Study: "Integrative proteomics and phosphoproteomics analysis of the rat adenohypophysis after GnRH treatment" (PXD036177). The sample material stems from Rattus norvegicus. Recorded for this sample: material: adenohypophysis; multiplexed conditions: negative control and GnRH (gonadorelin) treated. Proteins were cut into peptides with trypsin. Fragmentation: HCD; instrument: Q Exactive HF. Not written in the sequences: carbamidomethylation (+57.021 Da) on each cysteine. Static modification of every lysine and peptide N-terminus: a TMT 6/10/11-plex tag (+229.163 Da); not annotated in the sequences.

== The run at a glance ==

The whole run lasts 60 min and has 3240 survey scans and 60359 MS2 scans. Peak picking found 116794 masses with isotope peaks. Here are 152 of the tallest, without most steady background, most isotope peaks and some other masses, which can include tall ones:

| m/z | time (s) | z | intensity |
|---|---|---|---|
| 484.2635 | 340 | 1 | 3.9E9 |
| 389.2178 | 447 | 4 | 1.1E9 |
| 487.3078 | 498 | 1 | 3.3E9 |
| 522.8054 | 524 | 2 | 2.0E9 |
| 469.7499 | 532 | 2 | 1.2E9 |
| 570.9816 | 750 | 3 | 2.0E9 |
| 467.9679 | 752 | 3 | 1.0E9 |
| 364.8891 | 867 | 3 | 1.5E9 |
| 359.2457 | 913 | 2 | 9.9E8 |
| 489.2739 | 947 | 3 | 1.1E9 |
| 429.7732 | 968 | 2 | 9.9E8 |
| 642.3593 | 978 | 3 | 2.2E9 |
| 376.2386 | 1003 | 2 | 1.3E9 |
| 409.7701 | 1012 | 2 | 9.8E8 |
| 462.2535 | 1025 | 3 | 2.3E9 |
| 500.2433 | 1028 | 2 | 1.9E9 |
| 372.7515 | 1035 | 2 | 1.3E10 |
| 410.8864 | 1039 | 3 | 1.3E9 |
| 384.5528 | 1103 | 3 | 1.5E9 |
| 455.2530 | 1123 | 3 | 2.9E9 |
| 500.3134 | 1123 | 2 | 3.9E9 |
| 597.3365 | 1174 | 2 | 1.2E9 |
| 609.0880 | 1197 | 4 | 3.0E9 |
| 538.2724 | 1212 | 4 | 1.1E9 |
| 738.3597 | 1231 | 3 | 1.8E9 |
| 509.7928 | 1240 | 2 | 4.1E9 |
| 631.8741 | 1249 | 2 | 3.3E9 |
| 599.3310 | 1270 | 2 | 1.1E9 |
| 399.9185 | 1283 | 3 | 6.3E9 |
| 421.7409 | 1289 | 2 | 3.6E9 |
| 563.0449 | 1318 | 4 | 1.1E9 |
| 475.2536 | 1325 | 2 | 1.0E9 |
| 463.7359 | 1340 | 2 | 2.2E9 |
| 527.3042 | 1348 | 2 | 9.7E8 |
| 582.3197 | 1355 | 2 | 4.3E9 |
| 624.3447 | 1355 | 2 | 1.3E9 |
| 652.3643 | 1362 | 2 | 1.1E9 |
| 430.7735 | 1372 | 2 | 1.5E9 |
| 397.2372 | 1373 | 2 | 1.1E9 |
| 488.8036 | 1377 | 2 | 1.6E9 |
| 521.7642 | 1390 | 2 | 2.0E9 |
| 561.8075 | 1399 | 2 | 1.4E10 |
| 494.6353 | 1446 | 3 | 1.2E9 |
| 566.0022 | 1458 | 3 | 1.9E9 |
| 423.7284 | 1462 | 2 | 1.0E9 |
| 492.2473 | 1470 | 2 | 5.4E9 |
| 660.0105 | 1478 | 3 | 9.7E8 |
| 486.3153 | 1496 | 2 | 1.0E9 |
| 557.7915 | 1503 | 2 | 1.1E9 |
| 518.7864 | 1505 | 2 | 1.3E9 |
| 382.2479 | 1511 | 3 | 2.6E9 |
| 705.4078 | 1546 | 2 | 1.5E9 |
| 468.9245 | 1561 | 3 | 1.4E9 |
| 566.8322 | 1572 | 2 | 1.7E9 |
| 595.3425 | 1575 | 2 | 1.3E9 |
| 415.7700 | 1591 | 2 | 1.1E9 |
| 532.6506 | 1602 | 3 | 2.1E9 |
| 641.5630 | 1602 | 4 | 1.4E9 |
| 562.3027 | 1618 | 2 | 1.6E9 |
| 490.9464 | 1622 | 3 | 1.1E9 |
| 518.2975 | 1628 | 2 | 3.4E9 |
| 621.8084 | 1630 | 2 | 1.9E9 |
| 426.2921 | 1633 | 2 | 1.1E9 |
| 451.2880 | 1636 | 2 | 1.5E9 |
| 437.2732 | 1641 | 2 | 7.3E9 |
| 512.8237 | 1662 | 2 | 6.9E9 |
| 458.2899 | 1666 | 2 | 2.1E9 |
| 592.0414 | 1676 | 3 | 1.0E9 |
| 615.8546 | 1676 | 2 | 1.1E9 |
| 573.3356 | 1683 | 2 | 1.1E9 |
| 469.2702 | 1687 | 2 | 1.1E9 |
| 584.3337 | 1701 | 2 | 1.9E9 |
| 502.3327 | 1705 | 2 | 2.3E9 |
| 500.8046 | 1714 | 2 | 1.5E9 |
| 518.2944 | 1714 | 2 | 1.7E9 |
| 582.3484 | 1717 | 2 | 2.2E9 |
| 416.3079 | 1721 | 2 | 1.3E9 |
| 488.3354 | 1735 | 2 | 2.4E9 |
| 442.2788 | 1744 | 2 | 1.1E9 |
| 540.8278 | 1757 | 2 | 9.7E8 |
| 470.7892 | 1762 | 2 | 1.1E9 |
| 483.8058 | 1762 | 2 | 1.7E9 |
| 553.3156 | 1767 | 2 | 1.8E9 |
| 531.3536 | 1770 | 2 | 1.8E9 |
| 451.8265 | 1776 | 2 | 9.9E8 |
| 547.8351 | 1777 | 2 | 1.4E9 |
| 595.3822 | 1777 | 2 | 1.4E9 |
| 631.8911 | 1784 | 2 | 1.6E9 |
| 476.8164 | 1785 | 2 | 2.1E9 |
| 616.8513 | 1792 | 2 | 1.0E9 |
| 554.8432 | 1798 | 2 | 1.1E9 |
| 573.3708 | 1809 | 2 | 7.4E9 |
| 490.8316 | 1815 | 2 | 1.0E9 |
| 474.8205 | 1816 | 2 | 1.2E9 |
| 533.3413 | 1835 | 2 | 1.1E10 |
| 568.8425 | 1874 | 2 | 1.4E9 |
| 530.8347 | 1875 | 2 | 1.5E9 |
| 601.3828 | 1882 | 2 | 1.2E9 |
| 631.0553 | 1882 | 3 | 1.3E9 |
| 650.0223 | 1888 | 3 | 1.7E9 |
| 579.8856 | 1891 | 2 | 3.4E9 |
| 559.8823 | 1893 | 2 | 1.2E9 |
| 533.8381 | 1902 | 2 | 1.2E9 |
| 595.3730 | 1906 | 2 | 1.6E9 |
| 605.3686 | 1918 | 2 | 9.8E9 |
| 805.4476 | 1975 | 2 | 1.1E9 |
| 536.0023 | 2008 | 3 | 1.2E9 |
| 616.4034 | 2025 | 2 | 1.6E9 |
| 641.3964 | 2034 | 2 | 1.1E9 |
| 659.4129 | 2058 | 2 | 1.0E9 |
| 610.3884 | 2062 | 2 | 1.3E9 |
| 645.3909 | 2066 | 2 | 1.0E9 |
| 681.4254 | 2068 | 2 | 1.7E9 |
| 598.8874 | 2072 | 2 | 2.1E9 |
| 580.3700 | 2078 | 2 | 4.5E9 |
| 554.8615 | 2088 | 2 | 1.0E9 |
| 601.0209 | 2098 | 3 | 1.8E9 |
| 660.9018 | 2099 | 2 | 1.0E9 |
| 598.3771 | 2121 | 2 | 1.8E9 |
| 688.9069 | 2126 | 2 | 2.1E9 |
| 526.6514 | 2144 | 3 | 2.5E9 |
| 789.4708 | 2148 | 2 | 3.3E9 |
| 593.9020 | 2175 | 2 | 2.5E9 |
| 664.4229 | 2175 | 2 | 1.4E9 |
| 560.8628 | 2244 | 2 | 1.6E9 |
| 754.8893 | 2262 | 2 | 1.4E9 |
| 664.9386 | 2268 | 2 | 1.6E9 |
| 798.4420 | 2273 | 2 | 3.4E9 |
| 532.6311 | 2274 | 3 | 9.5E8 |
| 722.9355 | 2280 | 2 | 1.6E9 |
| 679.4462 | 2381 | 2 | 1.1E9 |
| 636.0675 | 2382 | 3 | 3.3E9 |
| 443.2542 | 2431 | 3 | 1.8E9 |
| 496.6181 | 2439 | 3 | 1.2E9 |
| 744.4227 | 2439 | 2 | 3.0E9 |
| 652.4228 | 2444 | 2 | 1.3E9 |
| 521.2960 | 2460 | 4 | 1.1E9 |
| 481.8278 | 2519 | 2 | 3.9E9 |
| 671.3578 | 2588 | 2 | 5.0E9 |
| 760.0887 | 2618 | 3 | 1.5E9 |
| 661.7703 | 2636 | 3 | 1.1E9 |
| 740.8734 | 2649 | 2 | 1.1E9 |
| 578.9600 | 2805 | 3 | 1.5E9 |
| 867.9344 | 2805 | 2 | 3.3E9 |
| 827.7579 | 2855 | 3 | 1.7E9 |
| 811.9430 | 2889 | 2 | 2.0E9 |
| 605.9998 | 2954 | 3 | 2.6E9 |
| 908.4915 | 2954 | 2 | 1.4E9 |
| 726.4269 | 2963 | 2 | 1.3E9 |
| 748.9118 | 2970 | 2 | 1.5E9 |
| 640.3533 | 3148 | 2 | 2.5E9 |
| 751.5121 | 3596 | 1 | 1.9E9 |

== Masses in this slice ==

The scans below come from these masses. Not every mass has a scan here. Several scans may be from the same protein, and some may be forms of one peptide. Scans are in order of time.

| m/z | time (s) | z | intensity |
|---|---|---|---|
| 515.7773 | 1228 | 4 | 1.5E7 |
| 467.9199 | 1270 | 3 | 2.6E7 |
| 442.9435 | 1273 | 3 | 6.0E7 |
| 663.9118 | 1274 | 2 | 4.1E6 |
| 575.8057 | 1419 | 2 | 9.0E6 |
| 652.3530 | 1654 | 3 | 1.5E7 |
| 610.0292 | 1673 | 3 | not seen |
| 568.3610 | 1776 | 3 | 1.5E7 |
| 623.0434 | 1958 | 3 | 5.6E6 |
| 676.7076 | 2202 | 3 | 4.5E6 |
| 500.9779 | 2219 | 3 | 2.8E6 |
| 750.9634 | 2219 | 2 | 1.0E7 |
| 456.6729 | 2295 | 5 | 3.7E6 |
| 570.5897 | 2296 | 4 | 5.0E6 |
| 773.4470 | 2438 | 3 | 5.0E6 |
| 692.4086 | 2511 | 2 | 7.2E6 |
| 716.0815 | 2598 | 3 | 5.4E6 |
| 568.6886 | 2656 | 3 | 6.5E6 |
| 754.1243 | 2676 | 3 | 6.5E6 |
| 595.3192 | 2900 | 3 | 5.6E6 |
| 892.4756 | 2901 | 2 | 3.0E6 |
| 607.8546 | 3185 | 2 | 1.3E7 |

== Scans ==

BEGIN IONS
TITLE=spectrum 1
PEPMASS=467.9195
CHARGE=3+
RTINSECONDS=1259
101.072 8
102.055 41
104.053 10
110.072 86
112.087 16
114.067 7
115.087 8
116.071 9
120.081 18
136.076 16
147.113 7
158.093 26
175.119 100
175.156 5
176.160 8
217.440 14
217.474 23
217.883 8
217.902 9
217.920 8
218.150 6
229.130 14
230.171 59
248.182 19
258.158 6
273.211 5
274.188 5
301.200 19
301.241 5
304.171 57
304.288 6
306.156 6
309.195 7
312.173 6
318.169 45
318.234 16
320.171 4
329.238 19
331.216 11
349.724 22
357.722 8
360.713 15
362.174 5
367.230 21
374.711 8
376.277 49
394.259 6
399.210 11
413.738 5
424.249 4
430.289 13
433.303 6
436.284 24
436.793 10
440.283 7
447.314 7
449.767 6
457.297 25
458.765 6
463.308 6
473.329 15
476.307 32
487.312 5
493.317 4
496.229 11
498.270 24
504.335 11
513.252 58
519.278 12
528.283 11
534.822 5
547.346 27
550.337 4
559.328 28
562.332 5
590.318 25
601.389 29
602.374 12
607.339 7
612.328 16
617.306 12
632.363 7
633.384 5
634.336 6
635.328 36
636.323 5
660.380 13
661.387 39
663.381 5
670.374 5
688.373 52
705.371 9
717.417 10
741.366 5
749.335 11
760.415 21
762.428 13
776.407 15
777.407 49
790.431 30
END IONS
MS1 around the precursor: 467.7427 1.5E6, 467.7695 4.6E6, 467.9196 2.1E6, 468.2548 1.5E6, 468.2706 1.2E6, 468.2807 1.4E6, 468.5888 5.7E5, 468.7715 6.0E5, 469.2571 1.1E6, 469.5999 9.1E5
Leading candidate: VFANEVNSHR
Match probability: 99%
From: Dystonin (Dst, A0A8I5ZQD4)
Fragment annotation:
| m/z | ion |
|---|---|
| 175.12 | y1 |
| 312.17 | y2 |
| 399.21 | y3 |
| 513.25 | y4 |
| 612.33 | y5 |
| 741.37 | y6 |
| 329.24 | b1 |
| 476.31 | b2 |
| 547.35 | b3 |
| 661.39 | b4 |
| 790.43 | b5 |
| 158.09 | y1-NH3 |
| 496.23 | y4-NH3 |
| 301.24 | a1 |
| 102.06 | imm. E |
| 110.07 | imm. H |
| 112.09 | imm. R-NH3 |
| 120.08 | imm. F |
| 230.17 | intact tag |

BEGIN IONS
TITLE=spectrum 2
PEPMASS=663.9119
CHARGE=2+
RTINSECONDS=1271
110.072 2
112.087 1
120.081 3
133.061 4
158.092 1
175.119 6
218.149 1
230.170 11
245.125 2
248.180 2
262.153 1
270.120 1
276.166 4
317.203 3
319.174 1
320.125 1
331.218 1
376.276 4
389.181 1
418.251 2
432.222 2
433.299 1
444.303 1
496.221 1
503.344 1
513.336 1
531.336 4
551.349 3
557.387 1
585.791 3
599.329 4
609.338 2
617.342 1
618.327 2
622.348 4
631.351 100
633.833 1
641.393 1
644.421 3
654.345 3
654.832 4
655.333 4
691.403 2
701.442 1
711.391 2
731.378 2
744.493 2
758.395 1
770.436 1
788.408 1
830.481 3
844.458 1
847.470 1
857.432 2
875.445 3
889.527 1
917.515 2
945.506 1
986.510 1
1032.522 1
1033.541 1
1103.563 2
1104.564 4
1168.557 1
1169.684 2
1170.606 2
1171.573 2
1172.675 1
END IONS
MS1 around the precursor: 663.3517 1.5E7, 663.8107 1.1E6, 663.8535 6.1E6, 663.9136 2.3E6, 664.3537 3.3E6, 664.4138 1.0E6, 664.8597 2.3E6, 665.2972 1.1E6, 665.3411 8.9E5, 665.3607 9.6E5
Leading candidate: TLIEQHK
Match probability: 90%
From: Dystonin (Dst, A0A8I5ZQD4)
Fragment annotation:
| m/z | ion |
|---|---|
| 376.28 | y1 |
| 513.34 | y2 |
| 641.39 | y3 |
| 770.44 | y4 |
| 331.22 | b1 |
| 444.30 | b2 |
| 557.39 | b3 |
| 110.07 | imm. H |
| 230.17 | intact tag |

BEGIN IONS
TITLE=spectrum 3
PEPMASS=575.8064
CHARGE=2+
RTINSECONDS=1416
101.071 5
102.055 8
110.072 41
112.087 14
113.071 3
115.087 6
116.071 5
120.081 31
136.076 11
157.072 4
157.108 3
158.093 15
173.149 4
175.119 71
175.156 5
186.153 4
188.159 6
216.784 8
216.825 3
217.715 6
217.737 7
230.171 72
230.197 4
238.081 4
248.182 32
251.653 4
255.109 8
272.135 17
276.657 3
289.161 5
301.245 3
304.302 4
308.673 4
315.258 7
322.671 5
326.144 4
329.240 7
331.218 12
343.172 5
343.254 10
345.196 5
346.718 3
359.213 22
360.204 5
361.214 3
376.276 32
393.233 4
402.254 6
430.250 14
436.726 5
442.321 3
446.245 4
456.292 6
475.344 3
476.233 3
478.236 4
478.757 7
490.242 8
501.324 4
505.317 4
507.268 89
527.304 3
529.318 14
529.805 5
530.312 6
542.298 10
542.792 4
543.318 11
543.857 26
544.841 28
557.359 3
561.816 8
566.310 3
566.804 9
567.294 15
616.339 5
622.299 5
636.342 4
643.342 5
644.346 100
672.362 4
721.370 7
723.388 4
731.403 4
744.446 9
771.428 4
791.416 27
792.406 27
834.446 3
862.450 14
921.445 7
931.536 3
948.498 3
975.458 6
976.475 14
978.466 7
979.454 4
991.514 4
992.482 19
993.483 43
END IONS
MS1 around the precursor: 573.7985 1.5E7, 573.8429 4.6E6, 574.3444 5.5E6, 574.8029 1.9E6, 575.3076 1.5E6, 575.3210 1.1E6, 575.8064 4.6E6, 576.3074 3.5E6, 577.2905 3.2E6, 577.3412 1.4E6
Leading candidate: EAVDFANR
Match probability: 99%
From: Dystonin (Dst, A0A8I5ZQD4)
Fragment annotation:
| m/z | ion |
|---|---|
| 175.12 | y1 |
| 289.16 | y2 |
| 360.20 | y3 |
| 507.27 | y4 |
| 622.30 | y5 |
| 721.37 | y6 |
| 792.41 | y7 |
| 359.21 | b1 |
| 430.25 | b2 |
| 529.32 | b3 |
| 644.35 | b4 |
| 791.42 | b5 |
| 862.45 | b6 |
| 157.11 | y1-H2O |
| 158.09 | y1-NH3 |
| 272.14 | y2-NH3 |
| 343.17 | y3-NH3 |
| 490.24 | y4-NH3 |
| 331.22 | a1 |
| 402.25 | a2 |
| 501.32 | a3 |
| 566.80 | parent-H2O 2+ |
| 567.29 | parent-NH3 2+ |
| 102.06 | imm. E |
| 112.09 | imm. R-NH3 |
| 120.08 | imm. F |
| 230.17 | intact tag |

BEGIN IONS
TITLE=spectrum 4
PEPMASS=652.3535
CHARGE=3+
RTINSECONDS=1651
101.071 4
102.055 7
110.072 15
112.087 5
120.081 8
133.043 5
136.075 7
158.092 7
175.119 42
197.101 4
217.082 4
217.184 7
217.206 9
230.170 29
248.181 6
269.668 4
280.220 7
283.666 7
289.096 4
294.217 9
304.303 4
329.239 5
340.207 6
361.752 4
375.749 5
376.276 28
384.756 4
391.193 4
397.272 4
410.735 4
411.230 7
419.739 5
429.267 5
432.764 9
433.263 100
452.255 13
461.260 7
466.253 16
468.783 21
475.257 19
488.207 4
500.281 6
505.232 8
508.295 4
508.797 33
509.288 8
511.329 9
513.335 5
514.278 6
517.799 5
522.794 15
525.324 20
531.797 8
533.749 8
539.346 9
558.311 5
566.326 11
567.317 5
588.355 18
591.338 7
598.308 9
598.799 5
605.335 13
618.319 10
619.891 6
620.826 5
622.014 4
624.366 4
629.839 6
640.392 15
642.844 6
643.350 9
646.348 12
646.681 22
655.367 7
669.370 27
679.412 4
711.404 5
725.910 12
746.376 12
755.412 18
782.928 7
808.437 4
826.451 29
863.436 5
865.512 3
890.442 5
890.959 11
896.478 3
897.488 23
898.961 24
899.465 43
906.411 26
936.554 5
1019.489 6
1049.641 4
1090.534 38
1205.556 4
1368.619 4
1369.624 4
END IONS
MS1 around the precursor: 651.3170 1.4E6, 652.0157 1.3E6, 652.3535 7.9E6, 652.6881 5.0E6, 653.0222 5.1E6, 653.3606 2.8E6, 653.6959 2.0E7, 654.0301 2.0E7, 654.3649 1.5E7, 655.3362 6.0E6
Leading candidate: KYDAICQINSER
Match probability: 99%
From: Dystonin (Dst, A0A8I5ZQD4)
Fragment annotation:
| m/z | ion |
|---|---|
| 175.12 | y1 |
| 391.19 | y3 |
| 505.23 | y4 |
| 618.32 | y5 |
| 746.38 | y6 |
| 906.41 | y7 |
| 1019.49 | y8 |
| 1090.53 | y9 |
| 1205.56 | y10 |
| 1368.62 | y11 |
| 294.22 | b1 2+ |
| 375.75 | b2 2+ |
| 865.51 | b3 |
| 433.26 | b3 2+ |
| 936.55 | b4 |
| 468.78 | b4 2+ |
| 1049.64 | b5 |
| 525.32 | b5 2+ |
| 605.34 | b6 2+ |
| 669.37 | b7 2+ |
| 725.91 | b8 2+ |
| 782.93 | b9 2+ |
| 826.45 | b10 2+ |
| 890.96 | b11 2+ |
| 158.09 | y1-NH3 |
| 488.21 | y4-NH3 |
| 646.35 | parent-H2O 3+ |
| 646.68 | parent-NH3 3+ |
| 217.08 | int. SE |
| 289.10 | int. CQ |
| 101.07 | imm. Q |
| 102.06 | imm. E |
| 112.09 | imm. R-NH3 |
| 133.04 | imm. C(cam) |
| 136.08 | imm. Y |
| 230.17 | intact tag |
| 1369.62 | y11 isotope |

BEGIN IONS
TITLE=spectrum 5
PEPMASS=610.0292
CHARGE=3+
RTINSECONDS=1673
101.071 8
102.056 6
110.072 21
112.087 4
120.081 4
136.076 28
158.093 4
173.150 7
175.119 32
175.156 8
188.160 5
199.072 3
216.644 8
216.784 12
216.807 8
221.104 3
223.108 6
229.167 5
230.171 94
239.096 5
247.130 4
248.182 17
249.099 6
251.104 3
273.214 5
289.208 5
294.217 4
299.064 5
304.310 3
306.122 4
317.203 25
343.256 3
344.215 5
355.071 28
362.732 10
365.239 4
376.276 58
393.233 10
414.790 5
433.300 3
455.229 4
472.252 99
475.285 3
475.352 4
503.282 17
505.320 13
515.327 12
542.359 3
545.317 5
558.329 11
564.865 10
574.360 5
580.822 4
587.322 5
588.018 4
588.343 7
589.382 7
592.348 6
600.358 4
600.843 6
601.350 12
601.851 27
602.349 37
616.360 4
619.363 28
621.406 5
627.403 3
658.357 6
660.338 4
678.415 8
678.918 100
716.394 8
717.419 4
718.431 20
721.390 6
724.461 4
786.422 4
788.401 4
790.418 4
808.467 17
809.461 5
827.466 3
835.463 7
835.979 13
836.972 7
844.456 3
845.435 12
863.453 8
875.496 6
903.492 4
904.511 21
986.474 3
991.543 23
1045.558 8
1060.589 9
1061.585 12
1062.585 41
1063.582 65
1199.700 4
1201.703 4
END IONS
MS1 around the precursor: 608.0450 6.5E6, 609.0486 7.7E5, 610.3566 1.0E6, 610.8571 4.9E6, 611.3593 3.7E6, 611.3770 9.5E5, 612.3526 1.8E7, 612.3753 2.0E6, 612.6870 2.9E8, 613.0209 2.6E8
Leading candidate: KIQGGSVLDPAER
Match probability: 98%
From: Dystonin (Dst, A0A8I5ZQD4)
Fragment annotation:
| m/z | ion |
|---|---|
| 175.12 | y1 |
| 472.25 | y4 |
| 294.22 | b1 2+ |
| 414.79 | b3 2+ |
| 515.33 | b6 2+ |
| 564.87 | b7 2+ |
| 621.41 | b8 2+ |
| 678.92 | b9 2+ |
| 158.09 | y1-NH3 |
| 455.23 | y4-NH3 |
| 101.07 | imm. Q |
| 102.06 | imm. E |
| 112.09 | imm. R-NH3 |
| 230.17 | intact tag |

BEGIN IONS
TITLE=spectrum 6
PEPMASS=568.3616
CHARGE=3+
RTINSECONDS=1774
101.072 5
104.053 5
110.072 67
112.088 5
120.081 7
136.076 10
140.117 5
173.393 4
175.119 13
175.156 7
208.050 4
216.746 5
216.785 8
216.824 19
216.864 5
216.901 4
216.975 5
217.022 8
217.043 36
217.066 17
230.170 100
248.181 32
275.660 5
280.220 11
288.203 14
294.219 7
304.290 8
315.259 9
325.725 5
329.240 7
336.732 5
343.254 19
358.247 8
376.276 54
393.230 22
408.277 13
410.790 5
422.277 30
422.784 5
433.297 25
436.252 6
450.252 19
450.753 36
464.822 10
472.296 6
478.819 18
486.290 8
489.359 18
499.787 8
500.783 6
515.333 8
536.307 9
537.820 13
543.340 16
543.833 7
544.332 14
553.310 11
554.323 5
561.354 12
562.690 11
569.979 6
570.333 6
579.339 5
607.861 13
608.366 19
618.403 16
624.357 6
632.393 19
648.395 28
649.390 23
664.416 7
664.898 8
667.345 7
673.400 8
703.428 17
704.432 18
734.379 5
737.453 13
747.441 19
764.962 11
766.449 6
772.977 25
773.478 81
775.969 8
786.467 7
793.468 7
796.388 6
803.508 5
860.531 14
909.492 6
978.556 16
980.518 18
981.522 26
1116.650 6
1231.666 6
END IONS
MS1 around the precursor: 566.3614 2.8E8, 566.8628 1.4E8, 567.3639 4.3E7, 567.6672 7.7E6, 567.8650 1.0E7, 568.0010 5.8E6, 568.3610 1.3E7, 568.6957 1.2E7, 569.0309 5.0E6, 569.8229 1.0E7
Leading candidate: KQQIEELK
Match probability: 75%
Other possibilities: KQQLEELK - 20%
From: Dystonin (Dst, A0A8I5ZQD4)
Fragment annotation, assuming the first:
| m/z | ion |
|---|---|
| 376.28 | y1 |
| 489.36 | y2 |
| 618.40 | y3 |
| 747.44 | y4 |
| 860.53 | y5 |
| 1116.65 | y7 |
| 294.22 | b1 2+ |
| 358.25 | b2 2+ |
| 422.28 | b3 2+ |
| 478.82 | b4 2+ |
| 543.34 | b5 2+ |
| 607.86 | b6 2+ |
| 486.29 | y6-NH3 2+ |
| 562.69 | parent-NH3 3+ |
| 101.07 | imm. Q |
| 230.17 | intact tag |
| 608.37 | b6 2+ isotope |

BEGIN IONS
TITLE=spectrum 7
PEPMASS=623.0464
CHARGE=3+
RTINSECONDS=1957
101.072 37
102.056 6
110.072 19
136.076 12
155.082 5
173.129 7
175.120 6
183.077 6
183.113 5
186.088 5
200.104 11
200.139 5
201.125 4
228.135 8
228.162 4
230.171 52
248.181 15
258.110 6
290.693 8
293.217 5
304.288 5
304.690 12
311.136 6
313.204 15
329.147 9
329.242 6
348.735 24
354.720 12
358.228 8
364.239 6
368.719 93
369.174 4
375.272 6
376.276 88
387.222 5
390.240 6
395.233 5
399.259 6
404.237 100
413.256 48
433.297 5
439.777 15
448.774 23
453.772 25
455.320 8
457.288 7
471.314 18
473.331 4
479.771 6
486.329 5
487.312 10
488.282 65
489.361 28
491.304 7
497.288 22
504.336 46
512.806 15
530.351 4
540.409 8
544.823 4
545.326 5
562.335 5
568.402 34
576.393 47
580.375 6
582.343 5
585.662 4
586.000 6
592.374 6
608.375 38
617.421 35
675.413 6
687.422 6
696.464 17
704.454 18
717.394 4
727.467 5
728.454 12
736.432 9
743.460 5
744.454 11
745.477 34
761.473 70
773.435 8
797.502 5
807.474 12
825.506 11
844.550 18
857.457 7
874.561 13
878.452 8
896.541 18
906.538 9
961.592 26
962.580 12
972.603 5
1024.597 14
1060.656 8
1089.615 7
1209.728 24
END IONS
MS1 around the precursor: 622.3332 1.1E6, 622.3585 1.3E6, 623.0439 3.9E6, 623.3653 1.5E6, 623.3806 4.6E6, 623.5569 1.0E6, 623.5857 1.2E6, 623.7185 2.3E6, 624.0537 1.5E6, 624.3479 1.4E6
Leading candidate: QLHQAVSIGQSLK
Match probability: 99%
From: Dystonin (Dst, A0A8I5ZQD4)
Fragment annotation:
| m/z | ion |
|---|---|
| 376.28 | y1 |
| 489.36 | y2 |
| 576.39 | y3 |
| 704.45 | y4 |
| 761.47 | y5 |
| 874.56 | y6 |
| 961.59 | y7 |
| 1060.66 | y8 |
| 358.23 | b1 |
| 471.31 | b2 |
| 608.38 | b3 |
| 304.69 | b3 2+ |
| 736.43 | b4 |
| 368.72 | b4 2+ |
| 807.47 | b5 |
| 404.24 | b5 2+ |
| 906.54 | b6 |
| 453.77 | b6 2+ |
| 497.29 | b7 2+ |
| 582.34 | b9 2+ |
| 687.42 | y4-NH3 |
| 743.46 | y5-H2O |
| 744.45 | y5-NH3 |
| 395.23 | b5-H2O 2+ |
| 488.28 | b7-H2O 2+ |
| 1089.62 | b8-NH3 |
| 544.82 | b8-H2O 2+ |
| 580.38 | a3 |
| 173.13 | int. SI-CO |
| 183.11 | int. SI-H2O |
| 186.09 | int. GQ |
| 200.10 | int. QA |
| 201.13 | int. SI |
| 101.07 | imm. Q |
| 110.07 | imm. H |
| 230.17 | intact tag |
| 545.33 | b8-H2O 2+ isotope |

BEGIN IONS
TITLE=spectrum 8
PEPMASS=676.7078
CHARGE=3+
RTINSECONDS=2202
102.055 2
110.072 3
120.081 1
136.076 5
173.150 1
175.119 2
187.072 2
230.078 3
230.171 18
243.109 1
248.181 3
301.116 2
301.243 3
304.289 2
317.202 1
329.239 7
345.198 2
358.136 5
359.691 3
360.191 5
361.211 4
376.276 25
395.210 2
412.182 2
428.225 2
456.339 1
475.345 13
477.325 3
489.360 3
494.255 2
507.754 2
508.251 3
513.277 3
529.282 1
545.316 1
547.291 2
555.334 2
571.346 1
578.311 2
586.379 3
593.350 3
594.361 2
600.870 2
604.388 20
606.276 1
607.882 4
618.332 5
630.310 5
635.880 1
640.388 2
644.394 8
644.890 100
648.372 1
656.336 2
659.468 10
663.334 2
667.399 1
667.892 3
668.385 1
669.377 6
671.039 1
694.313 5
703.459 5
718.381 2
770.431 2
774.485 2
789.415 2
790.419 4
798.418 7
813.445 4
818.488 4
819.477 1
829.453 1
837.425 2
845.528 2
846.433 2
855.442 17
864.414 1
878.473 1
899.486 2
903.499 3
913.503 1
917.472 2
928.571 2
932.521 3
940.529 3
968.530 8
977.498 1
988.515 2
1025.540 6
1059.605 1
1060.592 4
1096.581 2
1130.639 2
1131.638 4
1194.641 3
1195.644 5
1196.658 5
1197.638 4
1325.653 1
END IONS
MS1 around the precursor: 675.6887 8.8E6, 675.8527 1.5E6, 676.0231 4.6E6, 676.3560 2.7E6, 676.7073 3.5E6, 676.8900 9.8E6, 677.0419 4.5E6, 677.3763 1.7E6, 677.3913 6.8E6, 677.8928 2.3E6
Leading candidate: VPEGGEGIGANDVEVK
Match probability: 99%
From: Dystonin (Dst, A0A8I5ZQD4)
Fragment annotation:
| m/z | ion |
|---|---|
| 376.28 | y1 |
| 475.35 | y2 |
| 604.39 | y3 |
| 703.46 | y4 |
| 818.49 | y5 |
| 932.52 | y6 |
| 1060.59 | y8 |
| 329.24 | b1 |
| 555.33 | b3 |
| 669.38 | b5 |
| 798.42 | b6 |
| 855.44 | b7 |
| 968.53 | b8 |
| 1025.54 | b9 |
| 1096.58 | b10 |
| 1325.65 | b12 |
| 586.38 | y3-H2O |
| 837.43 | b7-H2O |
| 301.24 | a1 |
| 940.53 | a8 |
| 671.04 | parent-NH3 3+ |
| 243.11 | int. GAN |
| 301.12 | int. AND |
| 358.14 | int. GAND |
| 102.06 | imm. E |
| 230.17 | intact tag |

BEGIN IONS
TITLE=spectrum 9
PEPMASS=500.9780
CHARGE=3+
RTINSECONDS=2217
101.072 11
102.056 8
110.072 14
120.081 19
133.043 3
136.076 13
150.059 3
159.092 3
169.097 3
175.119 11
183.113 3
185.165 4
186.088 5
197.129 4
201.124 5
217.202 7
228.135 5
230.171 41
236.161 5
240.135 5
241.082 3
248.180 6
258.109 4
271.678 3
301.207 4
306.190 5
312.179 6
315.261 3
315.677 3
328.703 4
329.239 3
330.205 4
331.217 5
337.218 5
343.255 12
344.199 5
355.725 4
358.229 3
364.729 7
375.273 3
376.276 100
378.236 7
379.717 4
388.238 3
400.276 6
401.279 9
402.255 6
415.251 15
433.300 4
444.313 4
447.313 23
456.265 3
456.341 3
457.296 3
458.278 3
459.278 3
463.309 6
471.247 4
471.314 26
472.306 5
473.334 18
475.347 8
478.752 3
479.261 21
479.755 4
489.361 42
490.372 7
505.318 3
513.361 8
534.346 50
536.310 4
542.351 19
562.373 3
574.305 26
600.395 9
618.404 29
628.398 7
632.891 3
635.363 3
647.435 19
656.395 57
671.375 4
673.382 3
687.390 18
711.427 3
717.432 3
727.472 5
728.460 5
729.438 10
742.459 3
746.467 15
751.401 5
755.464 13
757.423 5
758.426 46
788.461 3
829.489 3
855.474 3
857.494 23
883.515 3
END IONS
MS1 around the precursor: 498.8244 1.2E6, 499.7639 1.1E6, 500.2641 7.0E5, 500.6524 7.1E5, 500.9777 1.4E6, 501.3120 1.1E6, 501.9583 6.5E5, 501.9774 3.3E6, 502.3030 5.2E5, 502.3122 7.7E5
Leading candidate: LQANVQELK
Match probability: 99%
From: Dystonin (Dst, A0A8I5ZQD4)
Fragment annotation:
| m/z | ion |
|---|---|
| 376.28 | y1 |
| 489.36 | y2 |
| 618.40 | y3 |
| 746.47 | y4 |
| 343.26 | b1 |
| 471.31 | b2 |
| 542.35 | b3 |
| 656.40 | b4 |
| 755.46 | b5 |
| 883.52 | b6 |
| 600.40 | y3-H2O |
| 729.44 | y4-NH3 |
| 364.73 | y4-H2O 2+ |
| 315.26 | a1 |
| 628.40 | a4 |
| 727.47 | a5 |
| 101.07 | imm. Q |
| 102.06 | imm. E |
| 230.17 | intact tag |
Probably co-isolated: TQDIAVISAK/3 at m/z 501.98, with y2 447.31, b2 459.28, y3 534.35, b3 574.31, y4 647.44, b4 687.39, b5 758.43, b6 857.49

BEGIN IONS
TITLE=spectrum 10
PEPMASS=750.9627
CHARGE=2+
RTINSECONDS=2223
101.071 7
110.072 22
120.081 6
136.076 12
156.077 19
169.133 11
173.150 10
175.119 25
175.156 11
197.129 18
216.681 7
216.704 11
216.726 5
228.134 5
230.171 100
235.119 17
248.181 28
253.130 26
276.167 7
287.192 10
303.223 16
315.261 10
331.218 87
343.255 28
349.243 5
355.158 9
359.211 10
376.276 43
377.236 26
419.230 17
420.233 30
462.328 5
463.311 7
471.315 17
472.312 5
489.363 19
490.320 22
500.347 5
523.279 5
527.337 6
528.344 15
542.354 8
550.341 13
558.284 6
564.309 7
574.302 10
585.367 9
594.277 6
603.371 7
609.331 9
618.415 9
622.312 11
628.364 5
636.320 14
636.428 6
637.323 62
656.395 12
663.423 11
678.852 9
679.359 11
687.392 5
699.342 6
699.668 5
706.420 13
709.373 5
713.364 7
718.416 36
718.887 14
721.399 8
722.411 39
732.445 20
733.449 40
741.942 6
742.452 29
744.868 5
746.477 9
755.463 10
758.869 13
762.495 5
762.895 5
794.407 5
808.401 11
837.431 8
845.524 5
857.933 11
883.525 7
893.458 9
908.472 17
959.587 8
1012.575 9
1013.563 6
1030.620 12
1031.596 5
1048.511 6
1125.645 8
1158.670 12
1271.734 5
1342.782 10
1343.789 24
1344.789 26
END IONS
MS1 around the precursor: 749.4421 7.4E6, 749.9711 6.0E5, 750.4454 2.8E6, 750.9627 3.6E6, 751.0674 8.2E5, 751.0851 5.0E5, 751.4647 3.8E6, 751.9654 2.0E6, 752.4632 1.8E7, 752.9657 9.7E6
Same neutral mass as scan 9, in a different charge state and at about the same time. The peaks in common include that scan's b1, b2, b3, b4, b5, b6, y1 and y2.
Leading candidate: LQANVQELK
Match probability: 99%
From: Dystonin (Dst, A0A8I5ZQD4)
Fragment annotation:
| m/z | ion |
|---|---|
| 376.28 | y1 |
| 489.36 | y2 |
| 845.52 | y5 |
| 959.59 | y6 |
| 1030.62 | y7 |
| 1158.67 | y8 |
| 343.26 | b1 |
| 471.32 | b2 |
| 542.35 | b3 |
| 656.40 | b4 |
| 755.46 | b5 |
| 883.53 | b6 |
| 1012.58 | b7 |
| 1125.65 | b8 |
| 315.26 | a1 |
| 742.45 | parent-NH3 2+ |
| 101.07 | imm. Q |
| 230.17 | intact tag |

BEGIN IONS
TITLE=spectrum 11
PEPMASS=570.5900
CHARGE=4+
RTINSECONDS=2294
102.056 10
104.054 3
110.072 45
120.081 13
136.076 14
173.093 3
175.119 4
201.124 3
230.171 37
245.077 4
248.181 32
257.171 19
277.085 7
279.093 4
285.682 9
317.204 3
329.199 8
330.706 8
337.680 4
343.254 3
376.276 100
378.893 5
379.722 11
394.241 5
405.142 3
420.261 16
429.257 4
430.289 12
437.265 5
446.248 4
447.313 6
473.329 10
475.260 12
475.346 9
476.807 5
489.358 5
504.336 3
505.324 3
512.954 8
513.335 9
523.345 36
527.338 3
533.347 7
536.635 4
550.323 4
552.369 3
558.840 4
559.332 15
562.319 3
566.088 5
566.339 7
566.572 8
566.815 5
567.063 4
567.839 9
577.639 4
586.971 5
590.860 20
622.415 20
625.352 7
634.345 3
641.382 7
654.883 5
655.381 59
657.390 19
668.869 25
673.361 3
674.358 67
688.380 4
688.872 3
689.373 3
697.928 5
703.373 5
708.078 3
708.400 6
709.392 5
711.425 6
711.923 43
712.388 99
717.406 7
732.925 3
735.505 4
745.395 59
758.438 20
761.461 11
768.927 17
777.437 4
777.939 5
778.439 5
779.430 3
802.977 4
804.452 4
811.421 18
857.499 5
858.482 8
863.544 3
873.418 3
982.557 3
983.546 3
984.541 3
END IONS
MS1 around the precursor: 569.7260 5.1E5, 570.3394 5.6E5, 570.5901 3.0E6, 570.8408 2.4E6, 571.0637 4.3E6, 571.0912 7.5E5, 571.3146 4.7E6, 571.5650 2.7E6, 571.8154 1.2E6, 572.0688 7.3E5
Leading candidate: HKDIIDELVTSGHK
Match probability: 99%
From: Dystonin (Dst, A0A8I5ZQD4)
Fragment annotation:
| m/z | ion |
|---|---|
| 376.28 | y1 |
| 513.34 | y2 |
| 257.17 | y2 2+ |
| 285.68 | y3 2+ |
| 657.39 | y4 |
| 329.20 | y4 2+ |
| 758.44 | y5 |
| 379.72 | y5 2+ |
| 857.50 | y6 |
| 429.26 | y6 2+ |
| 550.32 | y8 2+ |
| 778.44 | y12 2+ |
| 420.26 | b3 2+ |
| 476.81 | b4 2+ |
| 533.35 | b5 2+ |
| 590.86 | b6 2+ |
| 394.24 | b6 3+ |
| 655.38 | b7 2+ |
| 711.92 | b8 2+ |
| 761.46 | b9 2+ |
| 802.98 | b10-H2O 2+ |
| 566.09 | parent-H2O 4+ |
| 566.34 | parent-NH3 4+ |
| 102.06 | imm. E |
| 110.07 | imm. H |
| 230.17 | intact tag |

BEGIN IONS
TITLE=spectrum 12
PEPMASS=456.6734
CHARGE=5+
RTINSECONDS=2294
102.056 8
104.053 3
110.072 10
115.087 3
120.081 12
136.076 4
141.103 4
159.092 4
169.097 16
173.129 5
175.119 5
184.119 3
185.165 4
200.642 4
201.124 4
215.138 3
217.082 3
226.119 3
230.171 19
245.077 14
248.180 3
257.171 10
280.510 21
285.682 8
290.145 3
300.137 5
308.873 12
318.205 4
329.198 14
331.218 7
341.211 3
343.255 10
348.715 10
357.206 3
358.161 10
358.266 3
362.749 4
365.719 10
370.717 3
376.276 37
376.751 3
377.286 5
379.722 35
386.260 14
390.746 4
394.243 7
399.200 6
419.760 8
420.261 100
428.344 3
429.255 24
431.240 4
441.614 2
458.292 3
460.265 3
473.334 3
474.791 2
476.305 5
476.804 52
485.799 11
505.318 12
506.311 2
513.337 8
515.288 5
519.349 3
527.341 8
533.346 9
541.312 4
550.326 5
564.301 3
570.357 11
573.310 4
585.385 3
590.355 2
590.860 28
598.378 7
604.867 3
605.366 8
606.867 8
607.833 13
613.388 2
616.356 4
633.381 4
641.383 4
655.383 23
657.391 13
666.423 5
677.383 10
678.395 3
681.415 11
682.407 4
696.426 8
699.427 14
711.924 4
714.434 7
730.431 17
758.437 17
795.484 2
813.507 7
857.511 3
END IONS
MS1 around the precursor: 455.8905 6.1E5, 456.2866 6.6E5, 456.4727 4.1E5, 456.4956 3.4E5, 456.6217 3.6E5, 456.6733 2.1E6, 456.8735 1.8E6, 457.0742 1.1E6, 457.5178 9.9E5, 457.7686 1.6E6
The same neutral mass as scan 11, at another charge and at about the same time. Recurring here: scan 11's y3 2+, y4, y4 2+, y5, y5 2+, y6, y6 2+ and y8 2+.
Leading candidate: HKDIIDELVTSGHK
Match probability: 99%
From: Dystonin (Dst, A0A8I5ZQD4)
Fragment annotation:
| m/z | ion |
|---|---|
| 376.28 | y1 |
| 513.34 | y2 |
| 257.17 | y2 2+ |
| 570.36 | y3 |
| 285.68 | y3 2+ |
| 657.39 | y4 |
| 329.20 | y4 2+ |
| 758.44 | y5 |
| 379.72 | y5 2+ |
| 857.51 | y6 |
| 429.26 | y6 2+ |
| 485.80 | y7 2+ |
| 550.33 | y8 2+ |
| 607.83 | y9 2+ |
| 184.12 | b1 2+ |
| 362.75 | b2 2+ |
| 420.26 | b3 2+ |
| 280.51 | b3 3+ |
| 476.80 | b4 2+ |
| 318.21 | b4 3+ |
| 533.35 | b5 2+ |
| 590.86 | b6 2+ |
| 394.24 | b6 3+ |
| 655.38 | b7 2+ |
| 711.92 | b8 2+ |
| 358.27 | y1-H2O |
| 370.72 | y5-H2O 2+ |
| 541.31 | y8-H2O 2+ |
| 173.13 | int. VT-CO |
| 201.12 | int. VT |
| 217.08 | int. DE-CO |
| 245.08 | int. DE |
| 358.16 | int. IDE |
| 102.06 | imm. E |
| 110.07 | imm. H |
| 230.17 | intact tag |
Probably co-isolated: TPVATVPAMPQEK/4 at m/z 457.52, with y2 505.32, b3 527.34, b4 598.38, y3 633.38, b5 699.43, y4 730.43

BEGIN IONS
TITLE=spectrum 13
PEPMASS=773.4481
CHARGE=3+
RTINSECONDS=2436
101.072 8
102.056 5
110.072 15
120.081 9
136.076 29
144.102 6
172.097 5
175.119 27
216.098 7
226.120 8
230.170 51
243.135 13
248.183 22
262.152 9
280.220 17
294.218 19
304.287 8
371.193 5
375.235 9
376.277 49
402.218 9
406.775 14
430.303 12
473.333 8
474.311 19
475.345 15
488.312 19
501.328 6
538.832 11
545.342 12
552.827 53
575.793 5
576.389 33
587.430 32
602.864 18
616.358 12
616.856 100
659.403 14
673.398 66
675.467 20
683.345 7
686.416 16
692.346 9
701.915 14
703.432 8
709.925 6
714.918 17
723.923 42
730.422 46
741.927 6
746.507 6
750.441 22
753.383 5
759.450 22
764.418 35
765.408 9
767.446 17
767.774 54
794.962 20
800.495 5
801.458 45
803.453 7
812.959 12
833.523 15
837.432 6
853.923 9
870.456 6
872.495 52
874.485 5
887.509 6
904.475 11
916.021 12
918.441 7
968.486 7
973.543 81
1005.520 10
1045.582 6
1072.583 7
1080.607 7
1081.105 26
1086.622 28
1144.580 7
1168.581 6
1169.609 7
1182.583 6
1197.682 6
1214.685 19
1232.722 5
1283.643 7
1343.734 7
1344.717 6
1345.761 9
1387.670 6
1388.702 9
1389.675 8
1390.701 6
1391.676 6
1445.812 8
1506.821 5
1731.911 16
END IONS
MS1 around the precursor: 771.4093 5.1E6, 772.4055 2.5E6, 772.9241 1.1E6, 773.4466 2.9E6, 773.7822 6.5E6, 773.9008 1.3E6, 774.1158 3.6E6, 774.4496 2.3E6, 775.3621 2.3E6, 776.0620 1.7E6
Leading candidate: KPQYEQLTAAGQGILSR
Match probability: 99%
From: Dystonin (Dst, A0A8I5ZQD4)
Fragment annotation:
| m/z | ion |
|---|---|
| 175.12 | y1 |
| 262.15 | y2 |
| 375.24 | y3 |
| 545.34 | y5 |
| 673.40 | y6 |
| 730.42 | y7 |
| 801.46 | y8 |
| 872.50 | y9 |
| 973.54 | y10 |
| 1086.62 | y11 |
| 1214.69 | y12 |
| 1343.73 | y13 |
| 1731.91 | y16 |
| 587.43 | b1 |
| 294.22 | b1 2+ |
| 406.78 | b3 2+ |
| 552.83 | b5 2+ |
| 1232.72 | b6 |
| 616.86 | b6 2+ |
| 723.92 | b8 2+ |
| 759.45 | b9 2+ |
| 794.96 | b10 2+ |
| 887.51 | b12 2+ |
| 916.02 | b13 2+ |
| 714.92 | b8-H2O 2+ |
| 750.44 | b9-H2O 2+ |
| 767.45 | parent-H2O 3+ |
| 767.77 | parent-NH3 3+ |
| 226.12 | int. PQ |
| 371.19 | int. EQL |
| 101.07 | imm. Q |
| 102.06 | imm. E |
| 136.08 | imm. Y |
| 230.17 | intact tag |

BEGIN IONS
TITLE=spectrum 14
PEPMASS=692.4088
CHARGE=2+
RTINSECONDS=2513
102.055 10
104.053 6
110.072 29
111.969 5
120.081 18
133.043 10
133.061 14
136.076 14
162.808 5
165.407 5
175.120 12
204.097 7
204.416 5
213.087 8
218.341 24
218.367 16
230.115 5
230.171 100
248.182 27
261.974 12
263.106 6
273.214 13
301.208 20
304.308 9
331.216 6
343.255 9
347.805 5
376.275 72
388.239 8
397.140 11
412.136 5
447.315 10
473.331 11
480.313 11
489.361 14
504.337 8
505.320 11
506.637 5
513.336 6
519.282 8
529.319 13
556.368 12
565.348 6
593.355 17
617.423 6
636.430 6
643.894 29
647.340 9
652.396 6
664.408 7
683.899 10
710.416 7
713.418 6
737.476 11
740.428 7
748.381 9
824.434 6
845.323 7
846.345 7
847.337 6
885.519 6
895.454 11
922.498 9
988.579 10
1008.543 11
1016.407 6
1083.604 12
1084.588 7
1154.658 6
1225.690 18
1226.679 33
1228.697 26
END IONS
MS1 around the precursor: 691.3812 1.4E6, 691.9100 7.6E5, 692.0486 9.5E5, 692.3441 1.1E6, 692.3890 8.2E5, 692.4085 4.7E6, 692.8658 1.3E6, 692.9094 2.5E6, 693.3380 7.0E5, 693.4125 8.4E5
Leading candidate: ASMQTFLK
Match probability: 99%
From: Dystonin (Dst, A0A8I5ZQD4)
Fragment annotation:
| m/z | ion |
|---|---|
| 376.28 | y1 |
| 489.36 | y2 |
| 636.43 | y3 |
| 737.48 | y4 |
| 1083.60 | y7 |
| 301.21 | b1 |
| 388.24 | b2 |
| 519.28 | b3 |
| 647.34 | b4 |
| 748.38 | b5 |
| 895.45 | b6 |
| 1008.54 | b7 |
| 273.21 | a1 |
| 683.90 | parent-NH3 2+ |
| 104.05 | imm. M |
| 120.08 | imm. F |
| 230.17 | intact tag |

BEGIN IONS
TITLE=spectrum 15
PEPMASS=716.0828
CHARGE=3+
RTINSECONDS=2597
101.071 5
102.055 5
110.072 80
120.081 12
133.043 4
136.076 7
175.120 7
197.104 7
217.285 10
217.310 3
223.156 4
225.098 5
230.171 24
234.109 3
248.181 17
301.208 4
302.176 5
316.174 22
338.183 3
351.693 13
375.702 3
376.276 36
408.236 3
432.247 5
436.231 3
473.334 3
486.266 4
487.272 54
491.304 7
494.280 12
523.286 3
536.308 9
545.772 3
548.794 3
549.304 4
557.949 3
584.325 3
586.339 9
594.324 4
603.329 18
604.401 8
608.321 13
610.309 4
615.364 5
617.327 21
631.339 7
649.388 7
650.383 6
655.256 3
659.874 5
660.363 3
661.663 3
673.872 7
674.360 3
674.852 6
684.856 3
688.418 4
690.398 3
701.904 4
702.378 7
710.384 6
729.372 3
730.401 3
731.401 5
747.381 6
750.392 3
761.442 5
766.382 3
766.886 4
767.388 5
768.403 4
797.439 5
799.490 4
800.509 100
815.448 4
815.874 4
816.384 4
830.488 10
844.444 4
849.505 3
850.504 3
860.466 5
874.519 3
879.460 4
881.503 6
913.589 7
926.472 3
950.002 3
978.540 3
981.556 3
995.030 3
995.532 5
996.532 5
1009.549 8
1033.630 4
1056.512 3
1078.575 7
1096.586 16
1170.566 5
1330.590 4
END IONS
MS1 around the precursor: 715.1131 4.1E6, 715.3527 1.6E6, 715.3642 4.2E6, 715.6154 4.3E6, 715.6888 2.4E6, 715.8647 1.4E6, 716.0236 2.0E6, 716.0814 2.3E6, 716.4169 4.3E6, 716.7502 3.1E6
Leading candidate: AADPPSLQSHIPVLDK
Match probability: 99%
From: Dystonin (Dst, A0A8I5ZQD4)
Fragment annotation:
| m/z | ion |
|---|---|
| 376.28 | y1 |
| 491.30 | y2 |
| 800.51 | y5 |
| 913.59 | y6 |
| 830.49 | y13 2+ |
| 301.21 | b1 |
| 487.27 | b3 |
| 584.33 | b4 |
| 768.40 | b6 |
| 881.50 | b7 |
| 1009.55 | b8 |
| 1096.59 | b9 |
| 617.33 | b10 2+ |
| 673.87 | b11 2+ |
| 1033.63 | y7-NH3 |
| 750.39 | b6-H2O |
| 1078.58 | b9-H2O |
| 608.32 | b10-H2O 2+ |
| 981.56 | a8 |
| 197.10 | int. SH-CO |
| 225.10 | int. SH |
| 338.18 | int. SHI |
| 523.29 | int. PPSLQ |
| 101.07 | imm. Q |
| 110.07 | imm. H |
| 230.17 | intact tag |

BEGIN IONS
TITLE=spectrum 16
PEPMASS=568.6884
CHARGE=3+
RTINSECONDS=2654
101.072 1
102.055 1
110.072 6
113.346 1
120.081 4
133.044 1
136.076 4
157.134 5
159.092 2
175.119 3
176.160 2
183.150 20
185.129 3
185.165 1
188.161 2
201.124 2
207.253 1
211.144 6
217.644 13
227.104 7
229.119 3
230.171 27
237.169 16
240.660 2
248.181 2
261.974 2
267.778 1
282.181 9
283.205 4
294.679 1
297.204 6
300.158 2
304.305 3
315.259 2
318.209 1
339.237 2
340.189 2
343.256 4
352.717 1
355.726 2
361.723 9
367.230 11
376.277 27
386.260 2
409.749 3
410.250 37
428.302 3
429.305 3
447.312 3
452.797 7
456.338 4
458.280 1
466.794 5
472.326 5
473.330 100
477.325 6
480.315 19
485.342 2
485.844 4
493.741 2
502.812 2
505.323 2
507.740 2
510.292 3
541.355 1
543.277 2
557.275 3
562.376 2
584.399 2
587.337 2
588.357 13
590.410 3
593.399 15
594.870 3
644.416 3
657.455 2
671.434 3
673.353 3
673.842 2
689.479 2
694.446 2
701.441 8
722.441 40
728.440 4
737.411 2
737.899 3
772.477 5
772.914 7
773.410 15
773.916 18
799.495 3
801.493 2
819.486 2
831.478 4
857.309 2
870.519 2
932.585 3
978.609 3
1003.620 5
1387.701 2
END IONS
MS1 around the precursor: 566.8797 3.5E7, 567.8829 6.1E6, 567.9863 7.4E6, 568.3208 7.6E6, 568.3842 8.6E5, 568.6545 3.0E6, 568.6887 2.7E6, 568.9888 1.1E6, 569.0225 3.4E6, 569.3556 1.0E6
Leading candidate: HLLEPIALDPK
Match probability: 99%
From: Dystonin (Dst, A0A8I5ZQD4)
Fragment annotation:
| m/z | ion |
|---|---|
| 376.28 | y1 |
| 473.33 | y2 |
| 237.17 | y2 2+ |
| 588.36 | y3 |
| 294.68 | y3 2+ |
| 701.44 | y4 |
| 772.48 | y5 |
| 367.23 | b1 |
| 480.32 | b2 |
| 240.66 | b2 2+ |
| 593.40 | b3 |
| 297.20 | b3 2+ |
| 722.44 | b4 |
| 361.72 | b4 2+ |
| 410.25 | b5 2+ |
| 932.59 | b6 |
| 466.79 | b6 2+ |
| 1003.62 | b7 |
| 352.72 | b4-H2O 2+ |
| 339.24 | a1 |
| 694.45 | a4 |
| 157.13 | int. IA-CO |
| 183.15 | int. PI-CO |
| 185.13 | int. IA |
| 201.12 | int. LD-CO |
| 211.14 | int. PI |
| 227.10 | int. EP |
| 229.12 | int. LD |
| 282.18 | int. PIA |
| 300.16 | int. ALD |
| 340.19 | int. LEP |
| 510.29 | int. PIALD |
| 102.06 | imm. E |
| 110.07 | imm. H |
| 230.17 | intact tag |

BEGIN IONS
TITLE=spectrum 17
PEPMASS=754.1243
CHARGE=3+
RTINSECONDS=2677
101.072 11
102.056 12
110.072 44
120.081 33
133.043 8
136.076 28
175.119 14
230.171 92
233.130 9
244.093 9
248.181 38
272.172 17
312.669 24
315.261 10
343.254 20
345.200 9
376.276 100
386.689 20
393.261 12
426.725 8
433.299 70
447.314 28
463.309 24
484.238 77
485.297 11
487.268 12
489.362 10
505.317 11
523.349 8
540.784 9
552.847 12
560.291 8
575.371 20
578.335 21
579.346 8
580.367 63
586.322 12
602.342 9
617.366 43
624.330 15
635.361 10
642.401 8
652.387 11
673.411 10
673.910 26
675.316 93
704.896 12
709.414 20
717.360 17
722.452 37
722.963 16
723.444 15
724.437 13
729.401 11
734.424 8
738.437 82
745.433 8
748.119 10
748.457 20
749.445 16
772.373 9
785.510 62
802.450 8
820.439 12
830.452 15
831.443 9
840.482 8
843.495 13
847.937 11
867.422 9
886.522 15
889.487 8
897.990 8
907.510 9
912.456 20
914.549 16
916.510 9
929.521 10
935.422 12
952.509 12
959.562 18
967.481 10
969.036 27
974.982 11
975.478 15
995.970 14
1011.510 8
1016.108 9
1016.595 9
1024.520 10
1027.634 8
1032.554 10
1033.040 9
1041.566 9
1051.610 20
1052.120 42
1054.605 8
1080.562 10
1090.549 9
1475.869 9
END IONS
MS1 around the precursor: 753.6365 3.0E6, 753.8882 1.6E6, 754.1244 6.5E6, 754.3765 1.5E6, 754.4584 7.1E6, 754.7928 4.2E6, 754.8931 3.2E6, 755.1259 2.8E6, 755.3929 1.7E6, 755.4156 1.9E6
Leading candidate: IFQKEEIEPLQAK
Match probability: 99%
From: Dystonin (Dst, A0A8I5ZQD4)
Fragment annotation:
| m/z | ion |
|---|---|
| 376.28 | y1 |
| 447.31 | y2 |
| 575.37 | y3 |
| 785.51 | y5 |
| 393.26 | y5 2+ |
| 914.55 | y6 |
| 1027.63 | y7 |
| 959.56 | y12 2+ |
| 343.25 | b1 |
| 552.85 | b5 2+ |
| 617.37 | b6 2+ |
| 673.91 | b7 2+ |
| 1475.87 | b8 |
| 738.44 | b8 2+ |
| 843.50 | b10 2+ |
| 505.32 | y7-H2O 2+ |
| 315.26 | a1 |
| 748.12 | parent-H2O 3+ |
| 748.46 | parent-NH3 3+ |
| 101.07 | imm. Q |
| 102.06 | imm. E |
| 120.08 | imm. F |
| 230.17 | intact tag |
Probably co-isolated: DSQDPYSSLDKELQDQEFGK/4 at m/z 754.89, with y2 433.30, b3 560.29, y3 580.37, b4 675.32, y4 709.41, b5 772.37

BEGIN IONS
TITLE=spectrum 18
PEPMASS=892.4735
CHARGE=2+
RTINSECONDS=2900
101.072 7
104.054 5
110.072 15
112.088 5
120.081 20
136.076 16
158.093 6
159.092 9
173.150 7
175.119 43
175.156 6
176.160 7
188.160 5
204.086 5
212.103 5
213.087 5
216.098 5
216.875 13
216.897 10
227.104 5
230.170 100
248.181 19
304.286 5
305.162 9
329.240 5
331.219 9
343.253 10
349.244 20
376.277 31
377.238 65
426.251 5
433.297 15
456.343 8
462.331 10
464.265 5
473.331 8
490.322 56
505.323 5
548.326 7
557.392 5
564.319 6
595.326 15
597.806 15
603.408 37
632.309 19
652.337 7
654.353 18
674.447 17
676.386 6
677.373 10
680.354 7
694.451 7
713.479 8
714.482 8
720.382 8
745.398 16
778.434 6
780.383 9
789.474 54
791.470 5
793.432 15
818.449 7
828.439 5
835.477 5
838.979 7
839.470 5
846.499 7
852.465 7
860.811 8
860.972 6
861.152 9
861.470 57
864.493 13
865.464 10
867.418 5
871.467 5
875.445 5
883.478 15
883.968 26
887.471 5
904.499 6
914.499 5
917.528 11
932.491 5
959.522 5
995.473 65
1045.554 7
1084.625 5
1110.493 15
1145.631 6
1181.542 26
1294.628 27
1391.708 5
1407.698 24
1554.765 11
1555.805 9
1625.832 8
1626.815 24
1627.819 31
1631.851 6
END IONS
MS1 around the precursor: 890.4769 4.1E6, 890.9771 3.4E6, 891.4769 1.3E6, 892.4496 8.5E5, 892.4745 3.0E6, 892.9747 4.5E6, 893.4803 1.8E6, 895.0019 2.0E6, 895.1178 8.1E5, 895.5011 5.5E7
Leading candidate: FILADGASQGMAAFR
Match probability: 99%
From: Dystonin (Dst, A0A8I5ZQD4)
Fragment annotation:
| m/z | ion |
|---|---|
| 175.12 | y1 |
| 464.27 | y4 |
| 780.38 | y7 |
| 867.42 | y8 |
| 995.47 | y10 |
| 1110.49 | y11 |
| 1181.54 | y12 |
| 1294.63 | y13 |
| 1407.70 | y14 |
| 377.24 | b1 |
| 490.32 | b2 |
| 603.41 | b3 |
| 674.45 | b4 |
| 789.47 | b5 |
| 846.50 | b6 |
| 917.53 | b7 |
| 1391.71 | b12 |
| 158.09 | y1-NH3 |
| 305.16 | y2-NH3 |
| 349.24 | a1 |
| 462.33 | a2 |
| 883.48 | parent-H2O 2+ |
| 883.97 | parent-NH3 2+ |
| 216.10 | int. SQ |
| 101.07 | imm. Q |
| 104.05 | imm. M |
| 112.09 | imm. R-NH3 |
| 120.08 | imm. F |
| 230.17 | intact tag |

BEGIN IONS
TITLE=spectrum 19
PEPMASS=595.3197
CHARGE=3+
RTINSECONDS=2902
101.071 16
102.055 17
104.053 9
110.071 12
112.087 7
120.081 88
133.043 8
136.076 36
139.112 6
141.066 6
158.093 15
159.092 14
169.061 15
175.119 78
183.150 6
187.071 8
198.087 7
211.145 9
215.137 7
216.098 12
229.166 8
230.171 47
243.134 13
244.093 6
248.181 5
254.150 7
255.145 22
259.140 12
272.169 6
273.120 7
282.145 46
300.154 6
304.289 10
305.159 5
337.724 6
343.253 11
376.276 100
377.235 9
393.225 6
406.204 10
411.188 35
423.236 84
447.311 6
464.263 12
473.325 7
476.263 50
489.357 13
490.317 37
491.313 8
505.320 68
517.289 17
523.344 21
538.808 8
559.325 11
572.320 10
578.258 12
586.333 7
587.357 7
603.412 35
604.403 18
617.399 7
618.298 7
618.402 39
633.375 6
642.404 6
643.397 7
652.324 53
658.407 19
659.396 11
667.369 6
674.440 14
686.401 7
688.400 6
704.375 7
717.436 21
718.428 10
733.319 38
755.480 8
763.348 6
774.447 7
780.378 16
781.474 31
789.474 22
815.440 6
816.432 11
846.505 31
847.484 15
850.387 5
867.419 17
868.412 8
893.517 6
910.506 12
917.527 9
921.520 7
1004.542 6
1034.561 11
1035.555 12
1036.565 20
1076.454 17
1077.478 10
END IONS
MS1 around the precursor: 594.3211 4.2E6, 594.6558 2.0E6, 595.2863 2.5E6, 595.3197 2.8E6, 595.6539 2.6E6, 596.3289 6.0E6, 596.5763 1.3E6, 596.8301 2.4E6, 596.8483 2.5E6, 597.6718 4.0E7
Same neutral mass as scan 18, in a different charge state and at about the same time. Recurring here: that scan's b4, b5, b6, b7, y1, y4, y7 and y8.
Leading candidate: FILADGASQGMAAFR
Match probability: 99%
From: Dystonin (Dst, A0A8I5ZQD4)
Fragment annotation:
| m/z | ion |
|---|---|
| 175.12 | y1 |
| 393.23 | y3 |
| 464.26 | y4 |
| 652.32 | y6 |
| 780.38 | y7 |
| 867.42 | y8 |
| 377.24 | b1 |
| 490.32 | b2 |
| 603.41 | b3 |
| 674.44 | b4 |
| 789.47 | b5 |
| 846.51 | b6 |
| 917.53 | b7 |
| 1004.54 | b8 |
| 158.09 | y1-NH3 |
| 305.16 | y2-NH3 |
| 763.35 | y7-NH3 |
| 850.39 | y8-NH3 |
| 198.09 | int. GAS-H2O |
| 216.10 | int. GAS |
| 244.09 | int. ADG |
| 273.12 | int. SQG |
| 300.15 | int. LAD |
| 101.07 | imm. Q |
| 104.05 | imm. M |
| 112.09 | imm. R-NH3 |
| 120.08 | imm. F |
| 230.17 | intact tag |

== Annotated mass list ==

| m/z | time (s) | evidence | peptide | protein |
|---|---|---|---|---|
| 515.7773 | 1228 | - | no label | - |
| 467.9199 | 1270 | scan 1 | VFANEVNSHR | Dst |
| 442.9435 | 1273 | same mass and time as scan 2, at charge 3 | TLIEQHK | Dst |
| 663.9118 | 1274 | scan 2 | TLIEQHK | Dst |
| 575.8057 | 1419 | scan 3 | EAVDFANR | Dst |
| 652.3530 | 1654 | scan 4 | KYDAICQINSER | Dst |
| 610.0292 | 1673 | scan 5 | KIQGGSVLDPAER | Dst |
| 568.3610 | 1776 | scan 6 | KQQIEELK (I or L uncertain) | Dst |
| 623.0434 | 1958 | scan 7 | QLHQAVSIGQSLK | Dst |
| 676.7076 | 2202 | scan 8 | VPEGGEGIGANDVEVK | Dst |
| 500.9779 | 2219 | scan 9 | LQANVQELK | Dst |
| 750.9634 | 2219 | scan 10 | LQANVQELK | Dst |
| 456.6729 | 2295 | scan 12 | HKDIIDELVTSGHK | Dst |
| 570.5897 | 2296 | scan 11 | HKDIIDELVTSGHK | Dst |
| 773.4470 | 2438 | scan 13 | KPQYEQLTAAGQGILSR | Dst |
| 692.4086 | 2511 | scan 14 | ASMQTFLK | Dst |
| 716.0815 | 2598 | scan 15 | AADPPSLQSHIPVLDK | Dst |
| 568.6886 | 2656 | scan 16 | HLLEPIALDPK | Dst |
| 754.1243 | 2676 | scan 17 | IFQKEEIEPLQAK | Dst |
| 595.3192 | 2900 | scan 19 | FILADGASQGMAAFR | Dst |
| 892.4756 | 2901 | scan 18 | FILADGASQGMAAFR | Dst |
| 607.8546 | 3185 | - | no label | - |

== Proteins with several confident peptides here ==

- Scans 1, 2, 3, 4, 5, 6, 7, 8, 9, 10, 11, 12, 13, 14, 15, 16, 17, 18 and 19: 16 peptides of Dystonin (Dst, A0A8I5ZQD4). These scans cover residues 190-202, 435-450, 1124-1131, 3981-3989, 4163-4173, 4772-4788, 5305-5312, 5419-5431, 5650-5662, 5974-5987, 6010-6021, 6397-6404, 6733-6742, 7053-7059, 7194-7209 and 7481-7495 of its 7701 residues.